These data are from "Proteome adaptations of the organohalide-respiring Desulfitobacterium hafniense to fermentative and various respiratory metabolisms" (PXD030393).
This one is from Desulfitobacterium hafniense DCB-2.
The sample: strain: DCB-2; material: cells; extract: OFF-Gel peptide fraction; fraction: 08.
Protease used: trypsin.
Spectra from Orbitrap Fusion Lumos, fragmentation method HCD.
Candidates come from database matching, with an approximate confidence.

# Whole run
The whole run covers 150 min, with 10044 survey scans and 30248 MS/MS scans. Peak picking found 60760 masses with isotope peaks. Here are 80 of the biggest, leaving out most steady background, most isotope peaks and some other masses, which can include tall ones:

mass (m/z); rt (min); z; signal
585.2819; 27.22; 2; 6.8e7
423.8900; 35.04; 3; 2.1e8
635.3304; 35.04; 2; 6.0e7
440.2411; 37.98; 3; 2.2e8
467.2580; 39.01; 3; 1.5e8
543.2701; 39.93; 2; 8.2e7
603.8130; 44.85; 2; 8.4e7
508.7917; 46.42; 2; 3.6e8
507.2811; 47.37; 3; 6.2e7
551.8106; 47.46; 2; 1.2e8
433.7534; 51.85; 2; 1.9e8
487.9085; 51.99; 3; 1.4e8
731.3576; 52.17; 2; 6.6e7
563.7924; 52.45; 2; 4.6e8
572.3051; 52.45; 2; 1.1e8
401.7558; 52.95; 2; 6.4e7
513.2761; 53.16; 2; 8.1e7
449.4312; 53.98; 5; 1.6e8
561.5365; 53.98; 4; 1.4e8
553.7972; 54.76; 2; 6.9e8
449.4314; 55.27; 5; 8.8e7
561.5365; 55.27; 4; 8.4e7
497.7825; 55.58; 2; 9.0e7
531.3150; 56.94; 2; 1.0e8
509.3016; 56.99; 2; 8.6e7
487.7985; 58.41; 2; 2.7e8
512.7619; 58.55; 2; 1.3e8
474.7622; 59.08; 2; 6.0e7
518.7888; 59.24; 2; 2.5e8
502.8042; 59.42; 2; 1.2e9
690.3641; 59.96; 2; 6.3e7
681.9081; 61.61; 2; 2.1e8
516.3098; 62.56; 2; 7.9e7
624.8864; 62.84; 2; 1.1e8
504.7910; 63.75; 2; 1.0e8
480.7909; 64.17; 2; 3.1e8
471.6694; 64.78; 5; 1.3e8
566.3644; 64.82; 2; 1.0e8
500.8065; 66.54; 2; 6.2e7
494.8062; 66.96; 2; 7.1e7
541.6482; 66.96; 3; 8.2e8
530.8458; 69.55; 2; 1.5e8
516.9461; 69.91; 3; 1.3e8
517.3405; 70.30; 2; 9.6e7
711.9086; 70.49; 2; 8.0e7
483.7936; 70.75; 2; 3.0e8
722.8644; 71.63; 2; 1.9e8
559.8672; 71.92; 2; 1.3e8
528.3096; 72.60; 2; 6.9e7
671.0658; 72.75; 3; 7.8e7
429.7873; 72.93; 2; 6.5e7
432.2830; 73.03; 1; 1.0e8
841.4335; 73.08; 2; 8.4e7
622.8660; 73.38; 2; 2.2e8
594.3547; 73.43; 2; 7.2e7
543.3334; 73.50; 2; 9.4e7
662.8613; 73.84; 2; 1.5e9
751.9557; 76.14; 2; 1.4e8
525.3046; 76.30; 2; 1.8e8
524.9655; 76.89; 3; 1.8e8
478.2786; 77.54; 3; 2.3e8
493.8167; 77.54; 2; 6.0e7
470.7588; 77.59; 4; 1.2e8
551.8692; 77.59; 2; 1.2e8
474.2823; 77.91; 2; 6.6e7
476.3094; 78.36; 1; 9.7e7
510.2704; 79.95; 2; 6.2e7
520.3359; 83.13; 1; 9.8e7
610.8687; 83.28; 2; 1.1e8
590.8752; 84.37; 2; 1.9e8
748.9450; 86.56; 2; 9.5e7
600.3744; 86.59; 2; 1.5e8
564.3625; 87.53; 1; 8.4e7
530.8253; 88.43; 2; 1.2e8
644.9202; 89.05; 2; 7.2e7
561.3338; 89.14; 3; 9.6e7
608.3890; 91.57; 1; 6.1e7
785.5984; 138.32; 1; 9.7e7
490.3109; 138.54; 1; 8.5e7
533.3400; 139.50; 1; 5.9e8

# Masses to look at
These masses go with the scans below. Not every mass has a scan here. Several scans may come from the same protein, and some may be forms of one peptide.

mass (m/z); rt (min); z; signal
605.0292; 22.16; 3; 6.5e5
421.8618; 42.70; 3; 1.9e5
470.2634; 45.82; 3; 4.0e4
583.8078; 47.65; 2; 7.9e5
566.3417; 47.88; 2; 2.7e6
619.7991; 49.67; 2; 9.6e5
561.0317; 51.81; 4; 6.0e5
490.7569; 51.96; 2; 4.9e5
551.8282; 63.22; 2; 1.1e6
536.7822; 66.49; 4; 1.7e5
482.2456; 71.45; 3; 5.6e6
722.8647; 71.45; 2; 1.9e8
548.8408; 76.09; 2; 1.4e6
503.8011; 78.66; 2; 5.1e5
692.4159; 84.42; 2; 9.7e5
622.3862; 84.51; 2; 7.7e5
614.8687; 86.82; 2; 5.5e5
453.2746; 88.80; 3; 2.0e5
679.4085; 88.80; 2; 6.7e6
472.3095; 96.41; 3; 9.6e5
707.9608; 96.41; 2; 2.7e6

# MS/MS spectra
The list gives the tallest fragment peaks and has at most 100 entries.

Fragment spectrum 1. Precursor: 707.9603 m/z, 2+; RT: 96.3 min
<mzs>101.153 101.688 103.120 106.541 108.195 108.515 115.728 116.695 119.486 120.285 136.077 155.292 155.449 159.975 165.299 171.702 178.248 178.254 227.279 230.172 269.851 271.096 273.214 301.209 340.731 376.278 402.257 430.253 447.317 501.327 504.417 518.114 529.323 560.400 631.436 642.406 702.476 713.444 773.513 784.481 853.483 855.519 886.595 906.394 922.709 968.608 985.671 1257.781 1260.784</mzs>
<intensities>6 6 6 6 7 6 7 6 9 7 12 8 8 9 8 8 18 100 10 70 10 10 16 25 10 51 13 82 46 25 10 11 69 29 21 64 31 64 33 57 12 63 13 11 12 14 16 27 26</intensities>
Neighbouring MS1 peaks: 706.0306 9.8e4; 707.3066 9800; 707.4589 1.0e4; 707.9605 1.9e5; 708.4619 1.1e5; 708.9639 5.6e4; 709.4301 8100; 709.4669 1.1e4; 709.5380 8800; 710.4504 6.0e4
Hits:
#1 (+229.16)-AEVLAAAIAK(+229.16)	0.99
Peak labels: [(430.253, "b2"), (230.172, "tag ion"), (529.323, "b3"), (642.406, "b4"), (713.444, "b5"), (855.519, "b7"), (784.481, "b6"), (376.278, "y1"), (447.317, "y2"), (773.513, "y6"), (702.476, "y5"), (560.400, "y3"), (501.327, "a3"), (301.209, "b1"), (631.436, "y4"), (273.214, "a1"), (985.671, "y8"), (968.608, "b8"), (886.595, "y7"), (402.257, "a2")]

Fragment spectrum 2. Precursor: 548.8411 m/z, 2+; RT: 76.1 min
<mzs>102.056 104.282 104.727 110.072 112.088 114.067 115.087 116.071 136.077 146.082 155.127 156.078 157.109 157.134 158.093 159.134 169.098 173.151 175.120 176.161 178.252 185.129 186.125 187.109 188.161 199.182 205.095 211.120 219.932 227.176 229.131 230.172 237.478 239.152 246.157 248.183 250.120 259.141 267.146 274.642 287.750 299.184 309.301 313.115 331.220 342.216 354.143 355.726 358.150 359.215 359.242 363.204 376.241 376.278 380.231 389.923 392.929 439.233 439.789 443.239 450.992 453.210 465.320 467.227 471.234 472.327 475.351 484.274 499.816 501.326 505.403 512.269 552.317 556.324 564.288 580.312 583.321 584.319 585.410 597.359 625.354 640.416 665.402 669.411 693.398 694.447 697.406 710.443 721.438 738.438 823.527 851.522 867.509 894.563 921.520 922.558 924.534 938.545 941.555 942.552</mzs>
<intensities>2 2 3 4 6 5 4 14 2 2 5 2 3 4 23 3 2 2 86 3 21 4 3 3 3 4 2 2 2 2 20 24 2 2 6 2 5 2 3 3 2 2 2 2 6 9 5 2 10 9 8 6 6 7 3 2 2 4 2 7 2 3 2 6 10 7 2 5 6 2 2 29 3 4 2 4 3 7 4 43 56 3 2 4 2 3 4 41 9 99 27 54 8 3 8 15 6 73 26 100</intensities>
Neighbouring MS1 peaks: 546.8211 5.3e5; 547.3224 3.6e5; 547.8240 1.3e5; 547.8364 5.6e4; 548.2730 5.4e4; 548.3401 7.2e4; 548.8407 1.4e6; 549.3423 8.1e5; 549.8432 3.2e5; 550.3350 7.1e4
Hits:
#1 (+229.16)-EH(+15.99)ILLAR	0.90
Peak labels: [(738.438, "b4"), (175.120, "y1"), (625.354, "b3"), (851.522, "b5"), (597.359, "a3"), (710.443, "a4"), (512.269, "b2"), (823.527, "a5"), (230.172, "tag ion"), (158.093, "y1-NH3"), (229.131, "y2-NH3"), (922.558, "b6"), (721.438, "y6-NH3"), (359.215, "b1"), (342.216, "y3-NH3"), (359.242, "y3"), (472.327, "y4"), (331.220, "a1"), (246.157, "y2"), (112.088, "R-NH3 immonium"), (484.274, "a2"), (110.072, "H immonium"), (185.129, "internal LA"), (157.134, "internal LA-CO"), (585.410, "y5"), (199.182, "internal IL-CO"), (380.231, "internal H(+15.99)IL"), (267.146, "internal H(+15.99)I"), (894.563, "a6"), (157.109, "y1-H2O"), (227.176, "internal IL"), (102.056, "E immonium"), (239.152, "internal H(+15.99)I-CO")]

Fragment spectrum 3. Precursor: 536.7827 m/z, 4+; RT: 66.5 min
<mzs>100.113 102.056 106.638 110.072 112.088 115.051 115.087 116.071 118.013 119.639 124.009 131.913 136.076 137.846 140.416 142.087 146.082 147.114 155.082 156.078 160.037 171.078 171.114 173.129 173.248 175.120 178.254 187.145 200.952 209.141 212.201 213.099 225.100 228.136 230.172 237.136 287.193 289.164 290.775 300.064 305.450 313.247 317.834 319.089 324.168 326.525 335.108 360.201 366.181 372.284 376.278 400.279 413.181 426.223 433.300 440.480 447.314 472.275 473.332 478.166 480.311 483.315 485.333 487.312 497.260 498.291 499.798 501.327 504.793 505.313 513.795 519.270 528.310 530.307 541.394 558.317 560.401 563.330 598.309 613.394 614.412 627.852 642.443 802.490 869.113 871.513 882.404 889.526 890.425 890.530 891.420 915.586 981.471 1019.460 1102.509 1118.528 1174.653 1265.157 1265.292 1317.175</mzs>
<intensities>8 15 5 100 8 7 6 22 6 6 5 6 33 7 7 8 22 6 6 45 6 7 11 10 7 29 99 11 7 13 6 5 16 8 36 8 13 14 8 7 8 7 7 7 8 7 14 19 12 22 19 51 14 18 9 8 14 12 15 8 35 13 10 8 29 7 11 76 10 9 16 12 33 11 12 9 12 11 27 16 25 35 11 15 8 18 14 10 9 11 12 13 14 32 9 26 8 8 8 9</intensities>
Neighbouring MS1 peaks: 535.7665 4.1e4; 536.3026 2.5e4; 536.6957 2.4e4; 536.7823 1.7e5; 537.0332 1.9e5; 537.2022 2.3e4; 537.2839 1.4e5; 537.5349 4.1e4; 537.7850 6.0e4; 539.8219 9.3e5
Hits:
#1 (+229.16)-GITISTSHVEYETANRH	0.99
Peak labels: [(110.072, "H immonium"), (501.327, "b3"), (400.279, "b2"), (156.078, "y1"), (230.172, "tag ion"), (627.852, "b10++"), (136.076, "Y immonium"), (1019.460, "y8"), (497.260, "y4"), (598.309, "y5"), (1118.528, "y9"), (614.412, "b4"), (372.284, "a2"), (426.223, "y3"), (871.513, "b7-H2O"), (225.100, "internal SH"), (513.795, "b8++"), (473.332, "a3"), (102.056, "E immonium"), (802.490, "b6"), (413.181, "internal STSH"), (209.141, "internal HV-CO"), (483.315, "b3-H2O"), (287.193, "b1"), (366.181, "internal HVE"), (563.330, "b9++"), (889.526, "b7"), (504.793, "b8-H2O++"), (890.425, "y7"), (324.168, "internal SHV"), (237.136, "internal HV"), (112.088, "R-NH3 immonium")]

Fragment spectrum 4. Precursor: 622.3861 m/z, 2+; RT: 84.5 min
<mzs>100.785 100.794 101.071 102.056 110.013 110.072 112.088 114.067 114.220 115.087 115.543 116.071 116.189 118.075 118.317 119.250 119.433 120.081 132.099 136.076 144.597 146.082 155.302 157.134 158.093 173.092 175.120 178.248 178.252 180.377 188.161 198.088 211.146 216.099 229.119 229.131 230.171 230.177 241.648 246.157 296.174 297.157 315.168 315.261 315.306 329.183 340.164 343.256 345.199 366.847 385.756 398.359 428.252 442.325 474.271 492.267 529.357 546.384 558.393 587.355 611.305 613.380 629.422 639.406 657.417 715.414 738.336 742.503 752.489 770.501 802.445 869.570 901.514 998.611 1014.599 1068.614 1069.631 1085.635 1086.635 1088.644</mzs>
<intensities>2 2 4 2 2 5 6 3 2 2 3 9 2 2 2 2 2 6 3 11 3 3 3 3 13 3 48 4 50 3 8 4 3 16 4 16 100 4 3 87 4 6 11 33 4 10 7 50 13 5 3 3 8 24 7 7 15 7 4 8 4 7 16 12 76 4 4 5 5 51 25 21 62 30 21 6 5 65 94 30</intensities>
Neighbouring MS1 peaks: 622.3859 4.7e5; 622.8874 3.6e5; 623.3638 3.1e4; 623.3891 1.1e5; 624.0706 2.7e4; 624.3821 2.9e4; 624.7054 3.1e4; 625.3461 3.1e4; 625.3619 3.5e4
Hits:
#1 (+229.16)-IVSQIVEAR	0.99
Peak labels: [(230.171, "tag ion"), (246.157, "y2"), (657.417, "b4"), (901.514, "y8"), (770.501, "b5"), (343.256, "b1"), (175.120, "y1"), (315.261, "a1"), (998.611, "b7"), (802.445, "y7"), (442.325, "b2"), (869.570, "b6"), (629.422, "a4"), (216.099, "internal SQ"), (229.131, "y2-NH3"), (529.357, "b3"), (158.093, "y1-NH3"), (639.406, "b4-H2O"), (315.168, "internal VSQ"), (329.183, "internal SQI"), (428.252, "internal VSQI"), (587.355, "y5"), (474.271, "y4"), (613.380, "prec-H2O++"), (297.157, "internal VSQ-H2O"), (112.088, "R-NH3 immonium"), (742.503, "a5"), (752.489, "b5-H2O"), (229.119, "internal VE"), (715.414, "y6"), (101.071, "Q immonium"), (198.088, "internal SQ-H2O"), (102.056, "E immonium")]

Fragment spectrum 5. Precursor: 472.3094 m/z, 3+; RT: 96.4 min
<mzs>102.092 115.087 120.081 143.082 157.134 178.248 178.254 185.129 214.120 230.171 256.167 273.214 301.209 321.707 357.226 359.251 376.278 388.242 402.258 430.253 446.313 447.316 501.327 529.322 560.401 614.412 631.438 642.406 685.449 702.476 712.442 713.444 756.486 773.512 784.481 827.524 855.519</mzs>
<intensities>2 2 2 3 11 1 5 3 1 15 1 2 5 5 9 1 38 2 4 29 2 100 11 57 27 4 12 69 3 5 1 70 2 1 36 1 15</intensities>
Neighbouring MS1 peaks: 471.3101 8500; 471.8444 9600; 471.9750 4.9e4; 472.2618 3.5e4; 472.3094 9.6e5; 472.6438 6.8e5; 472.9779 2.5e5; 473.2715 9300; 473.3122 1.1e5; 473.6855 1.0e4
Same neutral mass as scan 1, in a different charge state and at about the same time. The peaks in common include that scan's b6, b7, y1, y2, y3, y4, y5 and y6.
Hits:
#1 (+229.16)-AEVLAAAIAK(+229.16)	0.99
Peak labels: [(447.316, "y2"), (713.444, "b5"), (642.406, "b4"), (529.322, "b3"), (376.278, "y1"), (784.481, "b6"), (430.253, "b2"), (560.401, "y3"), (855.519, "b7"), (230.171, "tag ion"), (631.438, "y4"), (157.134, "internal LA-CO"), (501.327, "a3"), (301.209, "b1"), (702.476, "y5"), (402.258, "a2"), (614.412, "y4-NH3"), (185.129, "internal LA"), (685.449, "y5-NH3"), (143.082, "internal AA"), (273.214, "a1"), (756.486, "y6-NH3"), (115.087, "internal AA-CO"), (827.524, "a7"), (773.512, "y6"), (214.120, "internal AAA"), (256.167, "internal LAA"), (359.251, "y1-NH3")]

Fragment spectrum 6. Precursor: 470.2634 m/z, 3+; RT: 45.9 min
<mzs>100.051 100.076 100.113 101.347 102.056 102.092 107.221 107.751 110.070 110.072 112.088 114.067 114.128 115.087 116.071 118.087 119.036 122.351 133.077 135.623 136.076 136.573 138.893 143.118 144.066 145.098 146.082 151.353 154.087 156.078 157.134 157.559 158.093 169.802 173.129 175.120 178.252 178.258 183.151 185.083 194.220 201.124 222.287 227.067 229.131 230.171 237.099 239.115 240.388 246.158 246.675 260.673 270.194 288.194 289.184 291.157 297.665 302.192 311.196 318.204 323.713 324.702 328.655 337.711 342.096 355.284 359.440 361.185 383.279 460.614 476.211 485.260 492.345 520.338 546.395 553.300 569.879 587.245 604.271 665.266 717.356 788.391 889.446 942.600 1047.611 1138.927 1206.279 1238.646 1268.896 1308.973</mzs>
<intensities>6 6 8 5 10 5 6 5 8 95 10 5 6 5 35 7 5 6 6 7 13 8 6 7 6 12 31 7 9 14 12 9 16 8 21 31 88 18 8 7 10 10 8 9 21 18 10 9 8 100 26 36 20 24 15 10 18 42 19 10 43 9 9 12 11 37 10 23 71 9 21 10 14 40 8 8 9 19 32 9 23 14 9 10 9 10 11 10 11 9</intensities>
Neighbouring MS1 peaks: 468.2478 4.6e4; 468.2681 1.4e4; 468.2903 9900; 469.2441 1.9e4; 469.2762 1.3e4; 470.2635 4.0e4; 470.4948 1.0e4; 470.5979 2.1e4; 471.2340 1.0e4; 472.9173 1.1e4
Hits:
#1 RIIHTALQDDAR	0.99
Peak labels: [(246.158, "y2"), (110.072, "H immonium"), (383.279, "b3"), (302.192, "b5-H2O++"), (520.338, "b4"), (355.284, "a3"), (260.673, "b4++"), (604.271, "y5"), (175.120, "y1"), (717.356, "y6"), (361.185, "y3"), (476.211, "y4"), (229.131, "y2-NH3"), (270.194, "b2"), (311.196, "b5++"), (587.245, "y5-NH3"), (158.093, "y1-NH3"), (492.345, "a4"), (788.391, "y7"), (337.711, "b6-H2O++"), (112.088, "R-NH3 immonium"), (889.446, "y8"), (239.115, "internal HT")]

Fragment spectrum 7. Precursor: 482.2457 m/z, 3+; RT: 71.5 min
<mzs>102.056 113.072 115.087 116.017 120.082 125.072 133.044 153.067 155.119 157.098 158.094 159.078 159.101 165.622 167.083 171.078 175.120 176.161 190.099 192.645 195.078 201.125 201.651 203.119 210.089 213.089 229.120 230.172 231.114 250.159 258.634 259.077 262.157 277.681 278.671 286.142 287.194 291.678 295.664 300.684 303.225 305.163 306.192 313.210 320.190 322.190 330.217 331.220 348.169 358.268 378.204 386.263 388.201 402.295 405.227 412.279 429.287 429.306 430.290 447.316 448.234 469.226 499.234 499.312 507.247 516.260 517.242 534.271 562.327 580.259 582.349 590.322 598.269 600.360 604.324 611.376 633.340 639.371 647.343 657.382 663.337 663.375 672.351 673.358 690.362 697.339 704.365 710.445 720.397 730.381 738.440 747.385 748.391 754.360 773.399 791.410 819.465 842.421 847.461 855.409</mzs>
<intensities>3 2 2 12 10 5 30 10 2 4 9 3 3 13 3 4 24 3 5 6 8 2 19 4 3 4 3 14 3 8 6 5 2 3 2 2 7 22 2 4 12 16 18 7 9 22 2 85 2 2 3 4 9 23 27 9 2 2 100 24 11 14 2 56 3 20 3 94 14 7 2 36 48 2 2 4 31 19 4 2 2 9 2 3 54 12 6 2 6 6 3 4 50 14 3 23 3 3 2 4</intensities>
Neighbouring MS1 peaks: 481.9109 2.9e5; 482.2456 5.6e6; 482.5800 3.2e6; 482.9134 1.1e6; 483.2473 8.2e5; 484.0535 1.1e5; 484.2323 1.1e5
Hits:
#1 (+229.16)-TVC(+57.02)TGVEM(+15.99)FR	0.99
Peak labels: [(430.290, "b2"), (534.271, "y4-CH4SO"), (331.220, "b1"), (690.362, "y6-CH4SO"), (748.391, "b5"), (598.269, "y4"), (590.322, "b3"), (633.340, "y5-CH4SO"), (133.044, "C(cam) immonium"), (405.227, "y3-CH4SO"), (175.120, "y1"), (402.295, "a2"), (791.410, "y7-CH4SO"), (322.190, "y2"), (305.163, "y2-NH3"), (562.327, "a3"), (230.172, "tag ion"), (469.226, "y3"), (754.360, "y6"), (303.225, "a1"), (697.339, "y5"), (120.082, "F immonium"), (158.094, "y1-NH3"), (412.279, "b2-H2O"), (580.259, "y4-H2O"), (730.381, "b5-H2O"), (720.397, "a5"), (855.409, "y7"), (157.098, "internal GV"), (102.056, "E immonium"), (673.358, "b4-H2O"), (229.120, "internal VE"), (819.465, "a6"), (159.078, "internal TG"), (201.125, "internal VE-CO"), (286.142, "internal GVE"), (847.461, "b6")]

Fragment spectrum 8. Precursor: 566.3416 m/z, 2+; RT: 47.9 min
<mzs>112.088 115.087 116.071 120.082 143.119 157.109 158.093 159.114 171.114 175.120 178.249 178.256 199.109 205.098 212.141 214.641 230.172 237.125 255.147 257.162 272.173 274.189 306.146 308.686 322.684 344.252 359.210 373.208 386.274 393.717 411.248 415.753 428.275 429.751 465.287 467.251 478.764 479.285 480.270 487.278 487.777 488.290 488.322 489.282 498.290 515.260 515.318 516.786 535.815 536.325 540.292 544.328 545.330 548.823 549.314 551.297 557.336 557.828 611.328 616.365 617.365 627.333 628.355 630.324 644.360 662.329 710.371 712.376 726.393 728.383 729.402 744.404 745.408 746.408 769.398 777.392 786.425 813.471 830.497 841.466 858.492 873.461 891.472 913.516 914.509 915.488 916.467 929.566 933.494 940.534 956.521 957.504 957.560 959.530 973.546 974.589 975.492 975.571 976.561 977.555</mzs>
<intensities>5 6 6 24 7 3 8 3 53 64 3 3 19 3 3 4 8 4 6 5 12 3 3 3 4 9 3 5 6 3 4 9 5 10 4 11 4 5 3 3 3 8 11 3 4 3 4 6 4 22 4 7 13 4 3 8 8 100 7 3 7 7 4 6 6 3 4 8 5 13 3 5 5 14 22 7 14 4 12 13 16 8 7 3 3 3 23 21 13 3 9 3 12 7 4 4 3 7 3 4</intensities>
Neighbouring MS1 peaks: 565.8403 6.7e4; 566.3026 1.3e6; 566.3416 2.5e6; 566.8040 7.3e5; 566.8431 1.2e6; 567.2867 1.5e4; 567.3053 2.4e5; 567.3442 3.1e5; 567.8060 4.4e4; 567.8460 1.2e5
Hits:
#1 (+229.16)-REETLVR	0.99
Peak labels: [(557.828, "prec-NH3++"), (175.120, "y1"), (929.566, "a6"), (858.492, "b5"), (746.408, "y6"), (728.383, "b4-NH3"), (841.466, "b5-NH3"), (957.560, "b6"), (830.497, "a5"), (488.322, "y4"), (429.751, "b5++"), (557.336, "prec-H2O++"), (158.093, "y1-NH3"), (230.172, "tag ion"), (617.365, "y5"), (627.333, "b3-NH3"), (644.360, "b3"), (386.274, "b1"), (745.408, "b4"), (257.162, "y2-NH3"), (373.208, "b4++"), (479.285, "b6++"), (112.088, "R-NH3 immonium"), (515.318, "b2"), (498.290, "b2-NH3"), (616.365, "a3"), (940.534, "b6-NH3"), (274.189, "y2"), (157.109, "y1-H2O")]

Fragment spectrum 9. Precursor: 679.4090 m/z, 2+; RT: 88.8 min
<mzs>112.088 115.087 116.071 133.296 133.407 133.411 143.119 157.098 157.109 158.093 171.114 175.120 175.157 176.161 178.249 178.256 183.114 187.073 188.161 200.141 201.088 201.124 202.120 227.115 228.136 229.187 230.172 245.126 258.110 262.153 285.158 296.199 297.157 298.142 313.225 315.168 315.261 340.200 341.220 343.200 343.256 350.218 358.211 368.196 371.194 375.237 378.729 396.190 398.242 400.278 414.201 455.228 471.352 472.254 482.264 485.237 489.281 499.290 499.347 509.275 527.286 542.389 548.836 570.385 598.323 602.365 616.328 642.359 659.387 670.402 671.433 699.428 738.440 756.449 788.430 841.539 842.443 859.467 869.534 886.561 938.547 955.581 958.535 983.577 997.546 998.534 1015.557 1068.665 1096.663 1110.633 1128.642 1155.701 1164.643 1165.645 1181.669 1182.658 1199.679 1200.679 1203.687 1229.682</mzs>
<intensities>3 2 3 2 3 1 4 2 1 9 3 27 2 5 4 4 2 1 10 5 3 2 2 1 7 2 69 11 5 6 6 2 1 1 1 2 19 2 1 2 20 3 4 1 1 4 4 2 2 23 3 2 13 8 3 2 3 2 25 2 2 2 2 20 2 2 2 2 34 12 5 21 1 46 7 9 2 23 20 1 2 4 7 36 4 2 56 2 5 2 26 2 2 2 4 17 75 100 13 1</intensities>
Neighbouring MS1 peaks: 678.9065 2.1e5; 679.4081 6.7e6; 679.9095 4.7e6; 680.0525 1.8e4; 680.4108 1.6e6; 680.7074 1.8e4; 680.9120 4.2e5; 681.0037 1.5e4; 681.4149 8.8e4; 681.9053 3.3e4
Hits:
#1 (+229.16)-LGVAEGLNLSR	0.99
Peak labels: [(230.172, "tag ion"), (1015.557, "y10"), (756.449, "b6"), (983.577, "b8"), (659.387, "y6"), (175.120, "y1"), (499.347, "b3"), (859.467, "y8"), (400.278, "b2"), (699.428, "b5"), (343.256, "b1"), (570.385, "b4"), (869.534, "b7"), (315.261, "a1"), (471.352, "a3"), (670.402, "prec-H2O++"), (245.126, "y2-NH3"), (841.539, "a7"), (158.093, "y1-NH3"), (472.254, "y4-NH3"), (788.430, "y7"), (958.535, "y9"), (228.136, "internal LN"), (262.153, "y2"), (285.158, "internal GLN"), (1096.663, "b9"), (671.433, "a5"), (200.141, "internal LN-CO"), (258.110, "internal AEG"), (375.237, "y3"), (955.581, "a8"), (358.211, "y3-NH3"), (997.546, "y10-H2O"), (143.119, "internal VA-CO"), (112.088, "R-NH3 immonium"), (489.281, "y4"), (171.114, "internal VA"), (414.201, "internal EGLN"), (201.088, "internal AE"), (398.242, "internal GLNL"), (998.534, "y10-NH3"), (542.389, "a4"), (183.114, "internal LS-H2O"), (602.365, "y5"), (157.098, "internal GV"), (1068.665, "a9"), (642.359, "y6-NH3"), (315.168, "internal NLS"), (201.124, "internal LS"), (842.443, "y8-NH3"), (738.440, "b6-H2O"), (157.109, "y1-H2O"), (371.194, "internal AEGL"), (341.220, "internal LNL"), (187.073, "internal EG"), (297.157, "internal NLS-H2O")]

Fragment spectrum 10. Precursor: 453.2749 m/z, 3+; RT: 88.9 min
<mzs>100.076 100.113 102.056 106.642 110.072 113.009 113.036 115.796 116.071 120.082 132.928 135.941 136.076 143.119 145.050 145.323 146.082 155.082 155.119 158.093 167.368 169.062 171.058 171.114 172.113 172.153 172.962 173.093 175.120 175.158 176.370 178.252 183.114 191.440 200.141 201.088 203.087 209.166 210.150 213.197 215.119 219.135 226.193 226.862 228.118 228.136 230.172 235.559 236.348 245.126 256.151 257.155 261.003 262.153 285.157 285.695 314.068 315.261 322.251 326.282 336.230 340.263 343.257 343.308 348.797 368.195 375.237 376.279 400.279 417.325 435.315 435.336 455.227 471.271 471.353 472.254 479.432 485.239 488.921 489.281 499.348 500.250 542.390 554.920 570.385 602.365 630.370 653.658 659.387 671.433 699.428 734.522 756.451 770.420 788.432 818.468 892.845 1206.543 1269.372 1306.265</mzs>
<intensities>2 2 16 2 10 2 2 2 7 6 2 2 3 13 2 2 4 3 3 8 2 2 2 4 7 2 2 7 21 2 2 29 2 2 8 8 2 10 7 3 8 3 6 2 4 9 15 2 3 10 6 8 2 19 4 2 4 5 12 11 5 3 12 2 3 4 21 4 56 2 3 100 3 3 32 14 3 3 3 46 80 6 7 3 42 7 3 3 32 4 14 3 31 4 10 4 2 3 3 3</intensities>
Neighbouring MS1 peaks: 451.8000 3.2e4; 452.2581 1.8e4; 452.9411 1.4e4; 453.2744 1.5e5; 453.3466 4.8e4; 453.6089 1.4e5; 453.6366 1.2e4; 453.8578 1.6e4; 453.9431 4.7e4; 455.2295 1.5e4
The same neutral mass as scan 9, at another charge and at about the same time. Shared peaks include scan 9's b6, y1, y2, y3, y4, y5, y6 and y7.
Hits:
#1 (+229.16)-LGVAEGLNLSR	0.99
Peak labels: [(499.348, "b3"), (400.279, "b2"), (489.281, "y4"), (570.385, "b4"), (659.387, "y6"), (471.353, "a3"), (756.451, "b6"), (175.120, "y1"), (375.237, "y3"), (262.153, "y2"), (102.056, "E immonium"), (230.172, "tag ion"), (472.254, "y4-NH3"), (699.428, "b5"), (143.119, "internal VA-CO"), (343.257, "b1"), (245.126, "y2-NH3"), (788.432, "y7"), (228.136, "internal LN"), (158.093, "y1-NH3"), (200.141, "internal LN-CO"), (201.088, "internal AE"), (173.093, "internal AE-CO"), (602.365, "y5"), (542.390, "a4"), (315.261, "a1"), (285.157, "internal GLN"), (171.114, "internal VA"), (770.420, "y7-H2O"), (671.433, "a5"), (471.271, "y4-H2O")]

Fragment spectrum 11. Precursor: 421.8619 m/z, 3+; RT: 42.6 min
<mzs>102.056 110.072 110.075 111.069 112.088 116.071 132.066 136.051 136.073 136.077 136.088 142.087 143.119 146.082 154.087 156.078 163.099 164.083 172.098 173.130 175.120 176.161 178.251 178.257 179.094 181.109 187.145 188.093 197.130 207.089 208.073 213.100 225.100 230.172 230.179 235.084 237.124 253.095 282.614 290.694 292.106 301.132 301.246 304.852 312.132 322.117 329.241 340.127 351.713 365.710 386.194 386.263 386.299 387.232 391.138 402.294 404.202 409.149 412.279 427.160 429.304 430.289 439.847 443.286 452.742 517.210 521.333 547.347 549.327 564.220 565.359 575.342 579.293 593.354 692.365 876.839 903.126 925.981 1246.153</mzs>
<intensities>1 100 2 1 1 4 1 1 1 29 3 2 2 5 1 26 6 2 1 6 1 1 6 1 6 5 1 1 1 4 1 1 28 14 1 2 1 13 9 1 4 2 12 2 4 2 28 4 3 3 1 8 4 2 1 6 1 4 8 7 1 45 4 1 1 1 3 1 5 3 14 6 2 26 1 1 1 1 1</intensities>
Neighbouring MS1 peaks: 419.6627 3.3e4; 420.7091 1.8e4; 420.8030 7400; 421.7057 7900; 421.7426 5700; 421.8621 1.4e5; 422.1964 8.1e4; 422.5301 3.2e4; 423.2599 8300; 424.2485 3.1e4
Hits: no reliable match

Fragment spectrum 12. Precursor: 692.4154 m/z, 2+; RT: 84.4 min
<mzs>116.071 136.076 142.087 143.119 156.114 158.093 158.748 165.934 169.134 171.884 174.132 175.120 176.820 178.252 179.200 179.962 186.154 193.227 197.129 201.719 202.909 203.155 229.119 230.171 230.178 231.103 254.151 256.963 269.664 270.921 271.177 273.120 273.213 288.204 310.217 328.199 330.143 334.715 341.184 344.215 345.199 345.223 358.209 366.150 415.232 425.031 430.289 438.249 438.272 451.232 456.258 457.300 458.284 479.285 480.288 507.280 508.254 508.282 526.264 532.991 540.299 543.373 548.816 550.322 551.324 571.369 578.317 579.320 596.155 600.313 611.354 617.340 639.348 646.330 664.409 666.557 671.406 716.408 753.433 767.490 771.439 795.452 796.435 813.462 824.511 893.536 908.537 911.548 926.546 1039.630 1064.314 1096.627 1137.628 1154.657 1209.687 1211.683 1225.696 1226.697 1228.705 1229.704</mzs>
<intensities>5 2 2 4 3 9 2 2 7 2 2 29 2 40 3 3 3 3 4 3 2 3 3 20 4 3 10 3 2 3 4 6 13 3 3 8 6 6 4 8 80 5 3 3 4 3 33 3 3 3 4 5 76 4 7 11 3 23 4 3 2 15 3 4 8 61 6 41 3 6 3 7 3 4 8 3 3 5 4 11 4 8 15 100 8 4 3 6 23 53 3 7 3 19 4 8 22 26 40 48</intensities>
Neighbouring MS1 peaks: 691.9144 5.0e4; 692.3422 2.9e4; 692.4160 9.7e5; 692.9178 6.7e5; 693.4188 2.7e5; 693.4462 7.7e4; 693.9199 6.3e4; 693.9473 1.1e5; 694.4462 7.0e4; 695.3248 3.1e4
Hits:
#1 (+229.16)-DIIPVGSQGIR	0.99
Peak labels: [(813.462, "y8"), (345.199, "b1"), (458.284, "b2"), (571.369, "b3"), (1039.630, "y10"), (430.289, "a2"), (175.120, "y1"), (926.546, "y9"), (230.171, "tag ion"), (543.373, "a3"), (796.435, "y8-NH3"), (767.490, "b5"), (254.151, "internal PVG"), (158.093, "y1-NH3"), (824.511, "b6"), (328.199, "y3-NH3"), (795.452, "y8-H2O"), (617.340, "y6"), (1096.627, "b9"), (169.134, "internal PV-CO"), (330.143, "internal GSQG"), (911.548, "b7"), (600.313, "y6-NH3"), (273.120, "internal GSQ"), (716.408, "y7"), (345.223, "y3"), (456.258, "y4-NH3"), (271.177, "y2-NH3"), (341.184, "internal PVGS"), (526.264, "internal PVGSQG"), (197.129, "internal PV"), (893.536, "b7-H2O"), (288.204, "y2"), (908.537, "y9-H2O")]

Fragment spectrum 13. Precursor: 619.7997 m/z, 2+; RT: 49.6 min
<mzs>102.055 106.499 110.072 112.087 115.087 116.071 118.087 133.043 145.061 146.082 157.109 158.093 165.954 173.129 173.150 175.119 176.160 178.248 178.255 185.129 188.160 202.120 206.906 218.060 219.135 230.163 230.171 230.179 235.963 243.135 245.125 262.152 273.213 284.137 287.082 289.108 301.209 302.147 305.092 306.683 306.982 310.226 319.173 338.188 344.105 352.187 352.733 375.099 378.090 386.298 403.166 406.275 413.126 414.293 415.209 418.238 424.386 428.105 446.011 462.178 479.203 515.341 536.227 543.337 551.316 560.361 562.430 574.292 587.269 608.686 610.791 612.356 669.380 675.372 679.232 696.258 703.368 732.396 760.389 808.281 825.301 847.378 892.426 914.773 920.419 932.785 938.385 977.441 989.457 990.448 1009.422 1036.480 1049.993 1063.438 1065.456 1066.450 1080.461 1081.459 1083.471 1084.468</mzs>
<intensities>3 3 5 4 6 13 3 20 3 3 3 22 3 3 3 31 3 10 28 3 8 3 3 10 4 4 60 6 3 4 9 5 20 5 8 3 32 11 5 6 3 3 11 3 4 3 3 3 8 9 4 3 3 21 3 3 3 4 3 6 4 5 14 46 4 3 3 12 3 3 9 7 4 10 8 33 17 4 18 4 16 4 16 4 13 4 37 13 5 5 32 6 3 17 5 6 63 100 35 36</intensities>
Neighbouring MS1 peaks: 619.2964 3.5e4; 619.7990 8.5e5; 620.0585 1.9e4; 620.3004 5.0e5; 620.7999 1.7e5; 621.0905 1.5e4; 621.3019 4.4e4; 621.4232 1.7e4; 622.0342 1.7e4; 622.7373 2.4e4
Hits:
#1 (+229.16)-ALQ(+0.98)C(+57.02)GC(+57.02)GSR	0.99
Peak labels: [(230.171, "tag ion"), (543.337, "b3"), (938.385, "y8"), (696.258, "y6"), (301.209, "b1"), (175.119, "y1"), (158.093, "y1-NH3"), (414.293, "b2"), (133.043, "C(cam) immonium"), (273.213, "a1"), (760.389, "b5"), (703.368, "b4"), (892.426, "a6"), (825.301, "y7"), (536.227, "y5"), (920.419, "b6"), (977.441, "b7"), (302.147, "y3-NH3"), (319.173, "y3"), (675.372, "a4"), (386.298, "a2"), (610.791, "prec-H2O++"), (245.125, "y2-NH3"), (287.082, "internal C(+57.02)GS-H2O"), (378.090, "internal C(+57.02)GC(+57.02)"), (679.232, "y6-NH3"), (462.178, "y4-NH3"), (262.152, "y2"), (515.341, "a3"), (305.092, "internal C(+57.02)GS"), (112.087, "R-NH3 immonium"), (732.396, "a5"), (808.281, "y7-NH3"), (479.203, "y4"), (403.166, "internal LQ(+0.98)C(+57.02)"), (157.109, "y1-H2O")]

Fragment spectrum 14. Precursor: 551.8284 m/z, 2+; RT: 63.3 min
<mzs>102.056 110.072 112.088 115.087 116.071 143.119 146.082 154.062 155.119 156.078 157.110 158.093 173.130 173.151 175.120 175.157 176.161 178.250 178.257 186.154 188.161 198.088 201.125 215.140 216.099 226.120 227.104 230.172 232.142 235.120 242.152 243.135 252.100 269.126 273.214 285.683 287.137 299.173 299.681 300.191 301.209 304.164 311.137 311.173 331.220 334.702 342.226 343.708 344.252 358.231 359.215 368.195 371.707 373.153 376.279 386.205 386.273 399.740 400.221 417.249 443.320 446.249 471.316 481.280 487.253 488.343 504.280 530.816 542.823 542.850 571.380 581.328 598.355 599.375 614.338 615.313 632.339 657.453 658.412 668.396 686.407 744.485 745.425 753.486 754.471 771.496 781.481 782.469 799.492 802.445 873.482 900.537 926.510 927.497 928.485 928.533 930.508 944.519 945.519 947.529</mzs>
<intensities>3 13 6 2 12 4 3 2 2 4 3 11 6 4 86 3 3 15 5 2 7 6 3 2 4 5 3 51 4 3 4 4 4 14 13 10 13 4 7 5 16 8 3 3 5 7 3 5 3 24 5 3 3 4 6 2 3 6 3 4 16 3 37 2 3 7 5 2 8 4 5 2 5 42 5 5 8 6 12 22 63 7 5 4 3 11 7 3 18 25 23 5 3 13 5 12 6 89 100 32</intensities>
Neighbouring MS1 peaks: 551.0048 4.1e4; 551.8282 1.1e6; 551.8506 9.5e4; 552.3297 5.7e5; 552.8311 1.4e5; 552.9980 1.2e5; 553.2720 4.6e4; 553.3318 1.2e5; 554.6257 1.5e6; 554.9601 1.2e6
Hits:
#1 (+229.16)-AGIQSIER	0.99
Peak labels: [(175.120, "y1"), (686.407, "b5"), (230.172, "tag ion"), (599.375, "b4"), (471.316, "b3"), (802.445, "y7"), (358.231, "b2"), (668.396, "b5-H2O"), (799.492, "b6"), (443.320, "a3"), (301.209, "b1"), (287.137, "y2-NH3"), (273.214, "a1"), (658.412, "a5"), (928.533, "b7"), (158.093, "y1-NH3"), (771.496, "a6"), (632.339, "y5"), (542.823, "prec-H2O++"), (304.164, "y2"), (781.481, "b6-H2O"), (173.130, "internal SI-CO"), (112.088, "R-NH3 immonium"), (198.088, "internal QS-H2O"), (745.425, "y6"), (571.380, "a4"), (900.537, "a7"), (615.313, "y5-NH3"), (504.280, "y4"), (216.099, "internal QS"), (299.173, "internal GIQ"), (417.249, "y3"), (243.135, "internal IE"), (242.152, "internal IQ"), (201.125, "internal SI"), (157.110, "y1-H2O"), (487.253, "y4-NH3"), (400.221, "y3-NH3"), (782.469, "b6-NH3"), (102.056, "E immonium"), (215.140, "internal IE-CO"), (386.205, "internal GIQS")]

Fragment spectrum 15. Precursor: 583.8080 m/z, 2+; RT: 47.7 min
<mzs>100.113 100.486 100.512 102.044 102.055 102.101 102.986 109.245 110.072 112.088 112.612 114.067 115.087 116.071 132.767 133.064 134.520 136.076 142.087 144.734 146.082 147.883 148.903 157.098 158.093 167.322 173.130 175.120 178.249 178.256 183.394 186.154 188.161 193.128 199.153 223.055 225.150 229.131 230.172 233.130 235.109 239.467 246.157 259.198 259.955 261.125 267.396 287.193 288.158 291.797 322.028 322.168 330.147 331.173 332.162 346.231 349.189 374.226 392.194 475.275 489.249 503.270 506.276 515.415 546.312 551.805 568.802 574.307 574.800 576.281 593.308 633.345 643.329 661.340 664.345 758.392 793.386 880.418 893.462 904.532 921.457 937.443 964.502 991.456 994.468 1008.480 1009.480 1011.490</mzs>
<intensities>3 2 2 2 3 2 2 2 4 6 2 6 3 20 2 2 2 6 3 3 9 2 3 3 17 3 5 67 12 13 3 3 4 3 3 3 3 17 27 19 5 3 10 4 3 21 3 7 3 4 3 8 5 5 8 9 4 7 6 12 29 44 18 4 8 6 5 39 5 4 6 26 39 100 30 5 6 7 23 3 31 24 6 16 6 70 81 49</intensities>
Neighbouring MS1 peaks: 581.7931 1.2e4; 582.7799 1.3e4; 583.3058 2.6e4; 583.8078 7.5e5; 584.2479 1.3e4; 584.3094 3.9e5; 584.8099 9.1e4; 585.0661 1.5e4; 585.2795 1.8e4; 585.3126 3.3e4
Hits:
#1 (+229.16)-GSEASPYAR	0.99
Peak labels: [(661.340, "b5"), (175.120, "y1"), (503.270, "b3"), (643.329, "b5-H2O"), (574.307, "b4"), (921.457, "b7"), (664.345, "y6"), (489.249, "y4-NH3"), (230.172, "tag ion"), (633.345, "a5"), (893.462, "a7"), (261.125, "internal PY"), (233.130, "internal PY-CO"), (506.276, "y4"), (229.131, "y2-NH3"), (158.093, "y1-NH3"), (475.275, "a3"), (246.157, "y2"), (346.231, "a2"), (546.312, "a4"), (332.162, "internal PYA"), (374.226, "b2"), (880.418, "y8"), (287.193, "b1"), (593.308, "y5"), (793.386, "y7"), (136.076, "Y immonium"), (112.088, "R-NH3 immonium"), (392.194, "y3-NH3"), (235.109, "internal YA"), (574.800, "prec-H2O++"), (758.392, "b6"), (576.281, "y5-NH3"), (259.198, "a1"), (102.055, "E immonium")]

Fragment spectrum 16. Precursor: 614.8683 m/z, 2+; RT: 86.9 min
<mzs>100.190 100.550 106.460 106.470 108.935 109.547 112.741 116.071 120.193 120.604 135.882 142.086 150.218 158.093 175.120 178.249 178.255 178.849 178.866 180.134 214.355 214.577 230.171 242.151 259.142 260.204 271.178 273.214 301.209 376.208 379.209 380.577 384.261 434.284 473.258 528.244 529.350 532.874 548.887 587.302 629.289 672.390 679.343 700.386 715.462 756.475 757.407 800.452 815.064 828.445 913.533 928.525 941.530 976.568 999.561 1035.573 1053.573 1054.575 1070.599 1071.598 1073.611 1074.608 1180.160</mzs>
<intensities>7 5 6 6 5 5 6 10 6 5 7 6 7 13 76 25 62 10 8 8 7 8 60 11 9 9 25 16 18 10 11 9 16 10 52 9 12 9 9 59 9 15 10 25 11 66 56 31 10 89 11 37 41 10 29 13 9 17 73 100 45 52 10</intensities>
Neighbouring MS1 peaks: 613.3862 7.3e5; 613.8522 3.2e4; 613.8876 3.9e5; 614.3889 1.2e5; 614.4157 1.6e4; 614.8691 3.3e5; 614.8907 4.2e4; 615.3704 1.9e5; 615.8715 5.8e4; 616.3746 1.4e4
Hits:
#1 (+229.16)-AGDNIGALLR	0.99
Peak labels: [(828.445, "b7"), (175.120, "y1"), (756.475, "y7"), (230.171, "tag ion"), (587.302, "b4"), (757.407, "b6"), (473.258, "b3"), (941.530, "b8"), (928.525, "y9"), (800.452, "a7"), (271.178, "y2-NH3"), (700.386, "b5"), (301.209, "b1"), (384.261, "y3-NH3"), (273.214, "a1"), (672.390, "a5"), (158.093, "y1-NH3"), (529.350, "y5"), (242.151, "internal IGA"), (913.533, "a8")]

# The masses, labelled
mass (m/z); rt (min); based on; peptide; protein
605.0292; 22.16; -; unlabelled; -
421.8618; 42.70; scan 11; unlabelled; -
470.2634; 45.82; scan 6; RIIHTALQDDAR; khpB
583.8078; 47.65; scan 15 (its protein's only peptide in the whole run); (+229.16)-GSEASPYAR; Polynucleotide adenylyltransferase region (B8FPL4) (rests on one peptide)
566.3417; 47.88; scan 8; (+229.16)-REETLVR; khpB
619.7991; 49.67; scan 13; (+229.16)-ALQ(+0.98)C(+57.02)GC(+57.02)GSR; tuf
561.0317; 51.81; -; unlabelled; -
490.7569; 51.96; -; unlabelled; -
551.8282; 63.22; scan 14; (+229.16)-AGIQSIER; Polar amino acid ABC transporter, inner membrane subunit (B8FWQ2)
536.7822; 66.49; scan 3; (+229.16)-GITISTSHVEYETANRH; tuf
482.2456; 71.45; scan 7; (+229.16)-TVC(+57.02)TGVEM(+15.99)FR; tuf
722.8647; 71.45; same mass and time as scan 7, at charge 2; (+229.16)-TVC(+57.02)TGVEM(+15.99)FR; tuf
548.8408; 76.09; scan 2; (+229.16)-EH(+15.99)ILLAR; tuf
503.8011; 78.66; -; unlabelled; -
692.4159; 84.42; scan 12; (+229.16)-DIIPVGSQGIR; PurM-like N-terminal domain-containing protein (B8FSB8)
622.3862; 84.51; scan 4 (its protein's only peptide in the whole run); (+229.16)-IVSQIVEAR; Transcriptional regulator, XRE family (B8FWR5) (rests on one peptide)
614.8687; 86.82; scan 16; (+229.16)-AGDNIGALLR; tuf
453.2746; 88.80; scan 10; (+229.16)-LGVAEGLNLSR; purC
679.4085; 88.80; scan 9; (+229.16)-LGVAEGLNLSR; purC
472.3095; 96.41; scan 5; (+229.16)-AEVLAAAIAK(+229.16); DSY1594
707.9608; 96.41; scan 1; (+229.16)-AEVLAAAIAK(+229.16); DSY1594

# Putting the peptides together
- Scans 2, 3, 7, 13 and 16: 5 peptides of Elongation factor Tu (tuf, B8G1W4). These scans cover residues 60-76, 118-124, 178-186, 260-269 and 277-286 of its 400 residues.
- Scans 6 and 8: 2 peptides of RNA-binding protein KhpB (khpB, B8G0L4). These scans cover residues 143-149 and 176-187 of its 212 residues.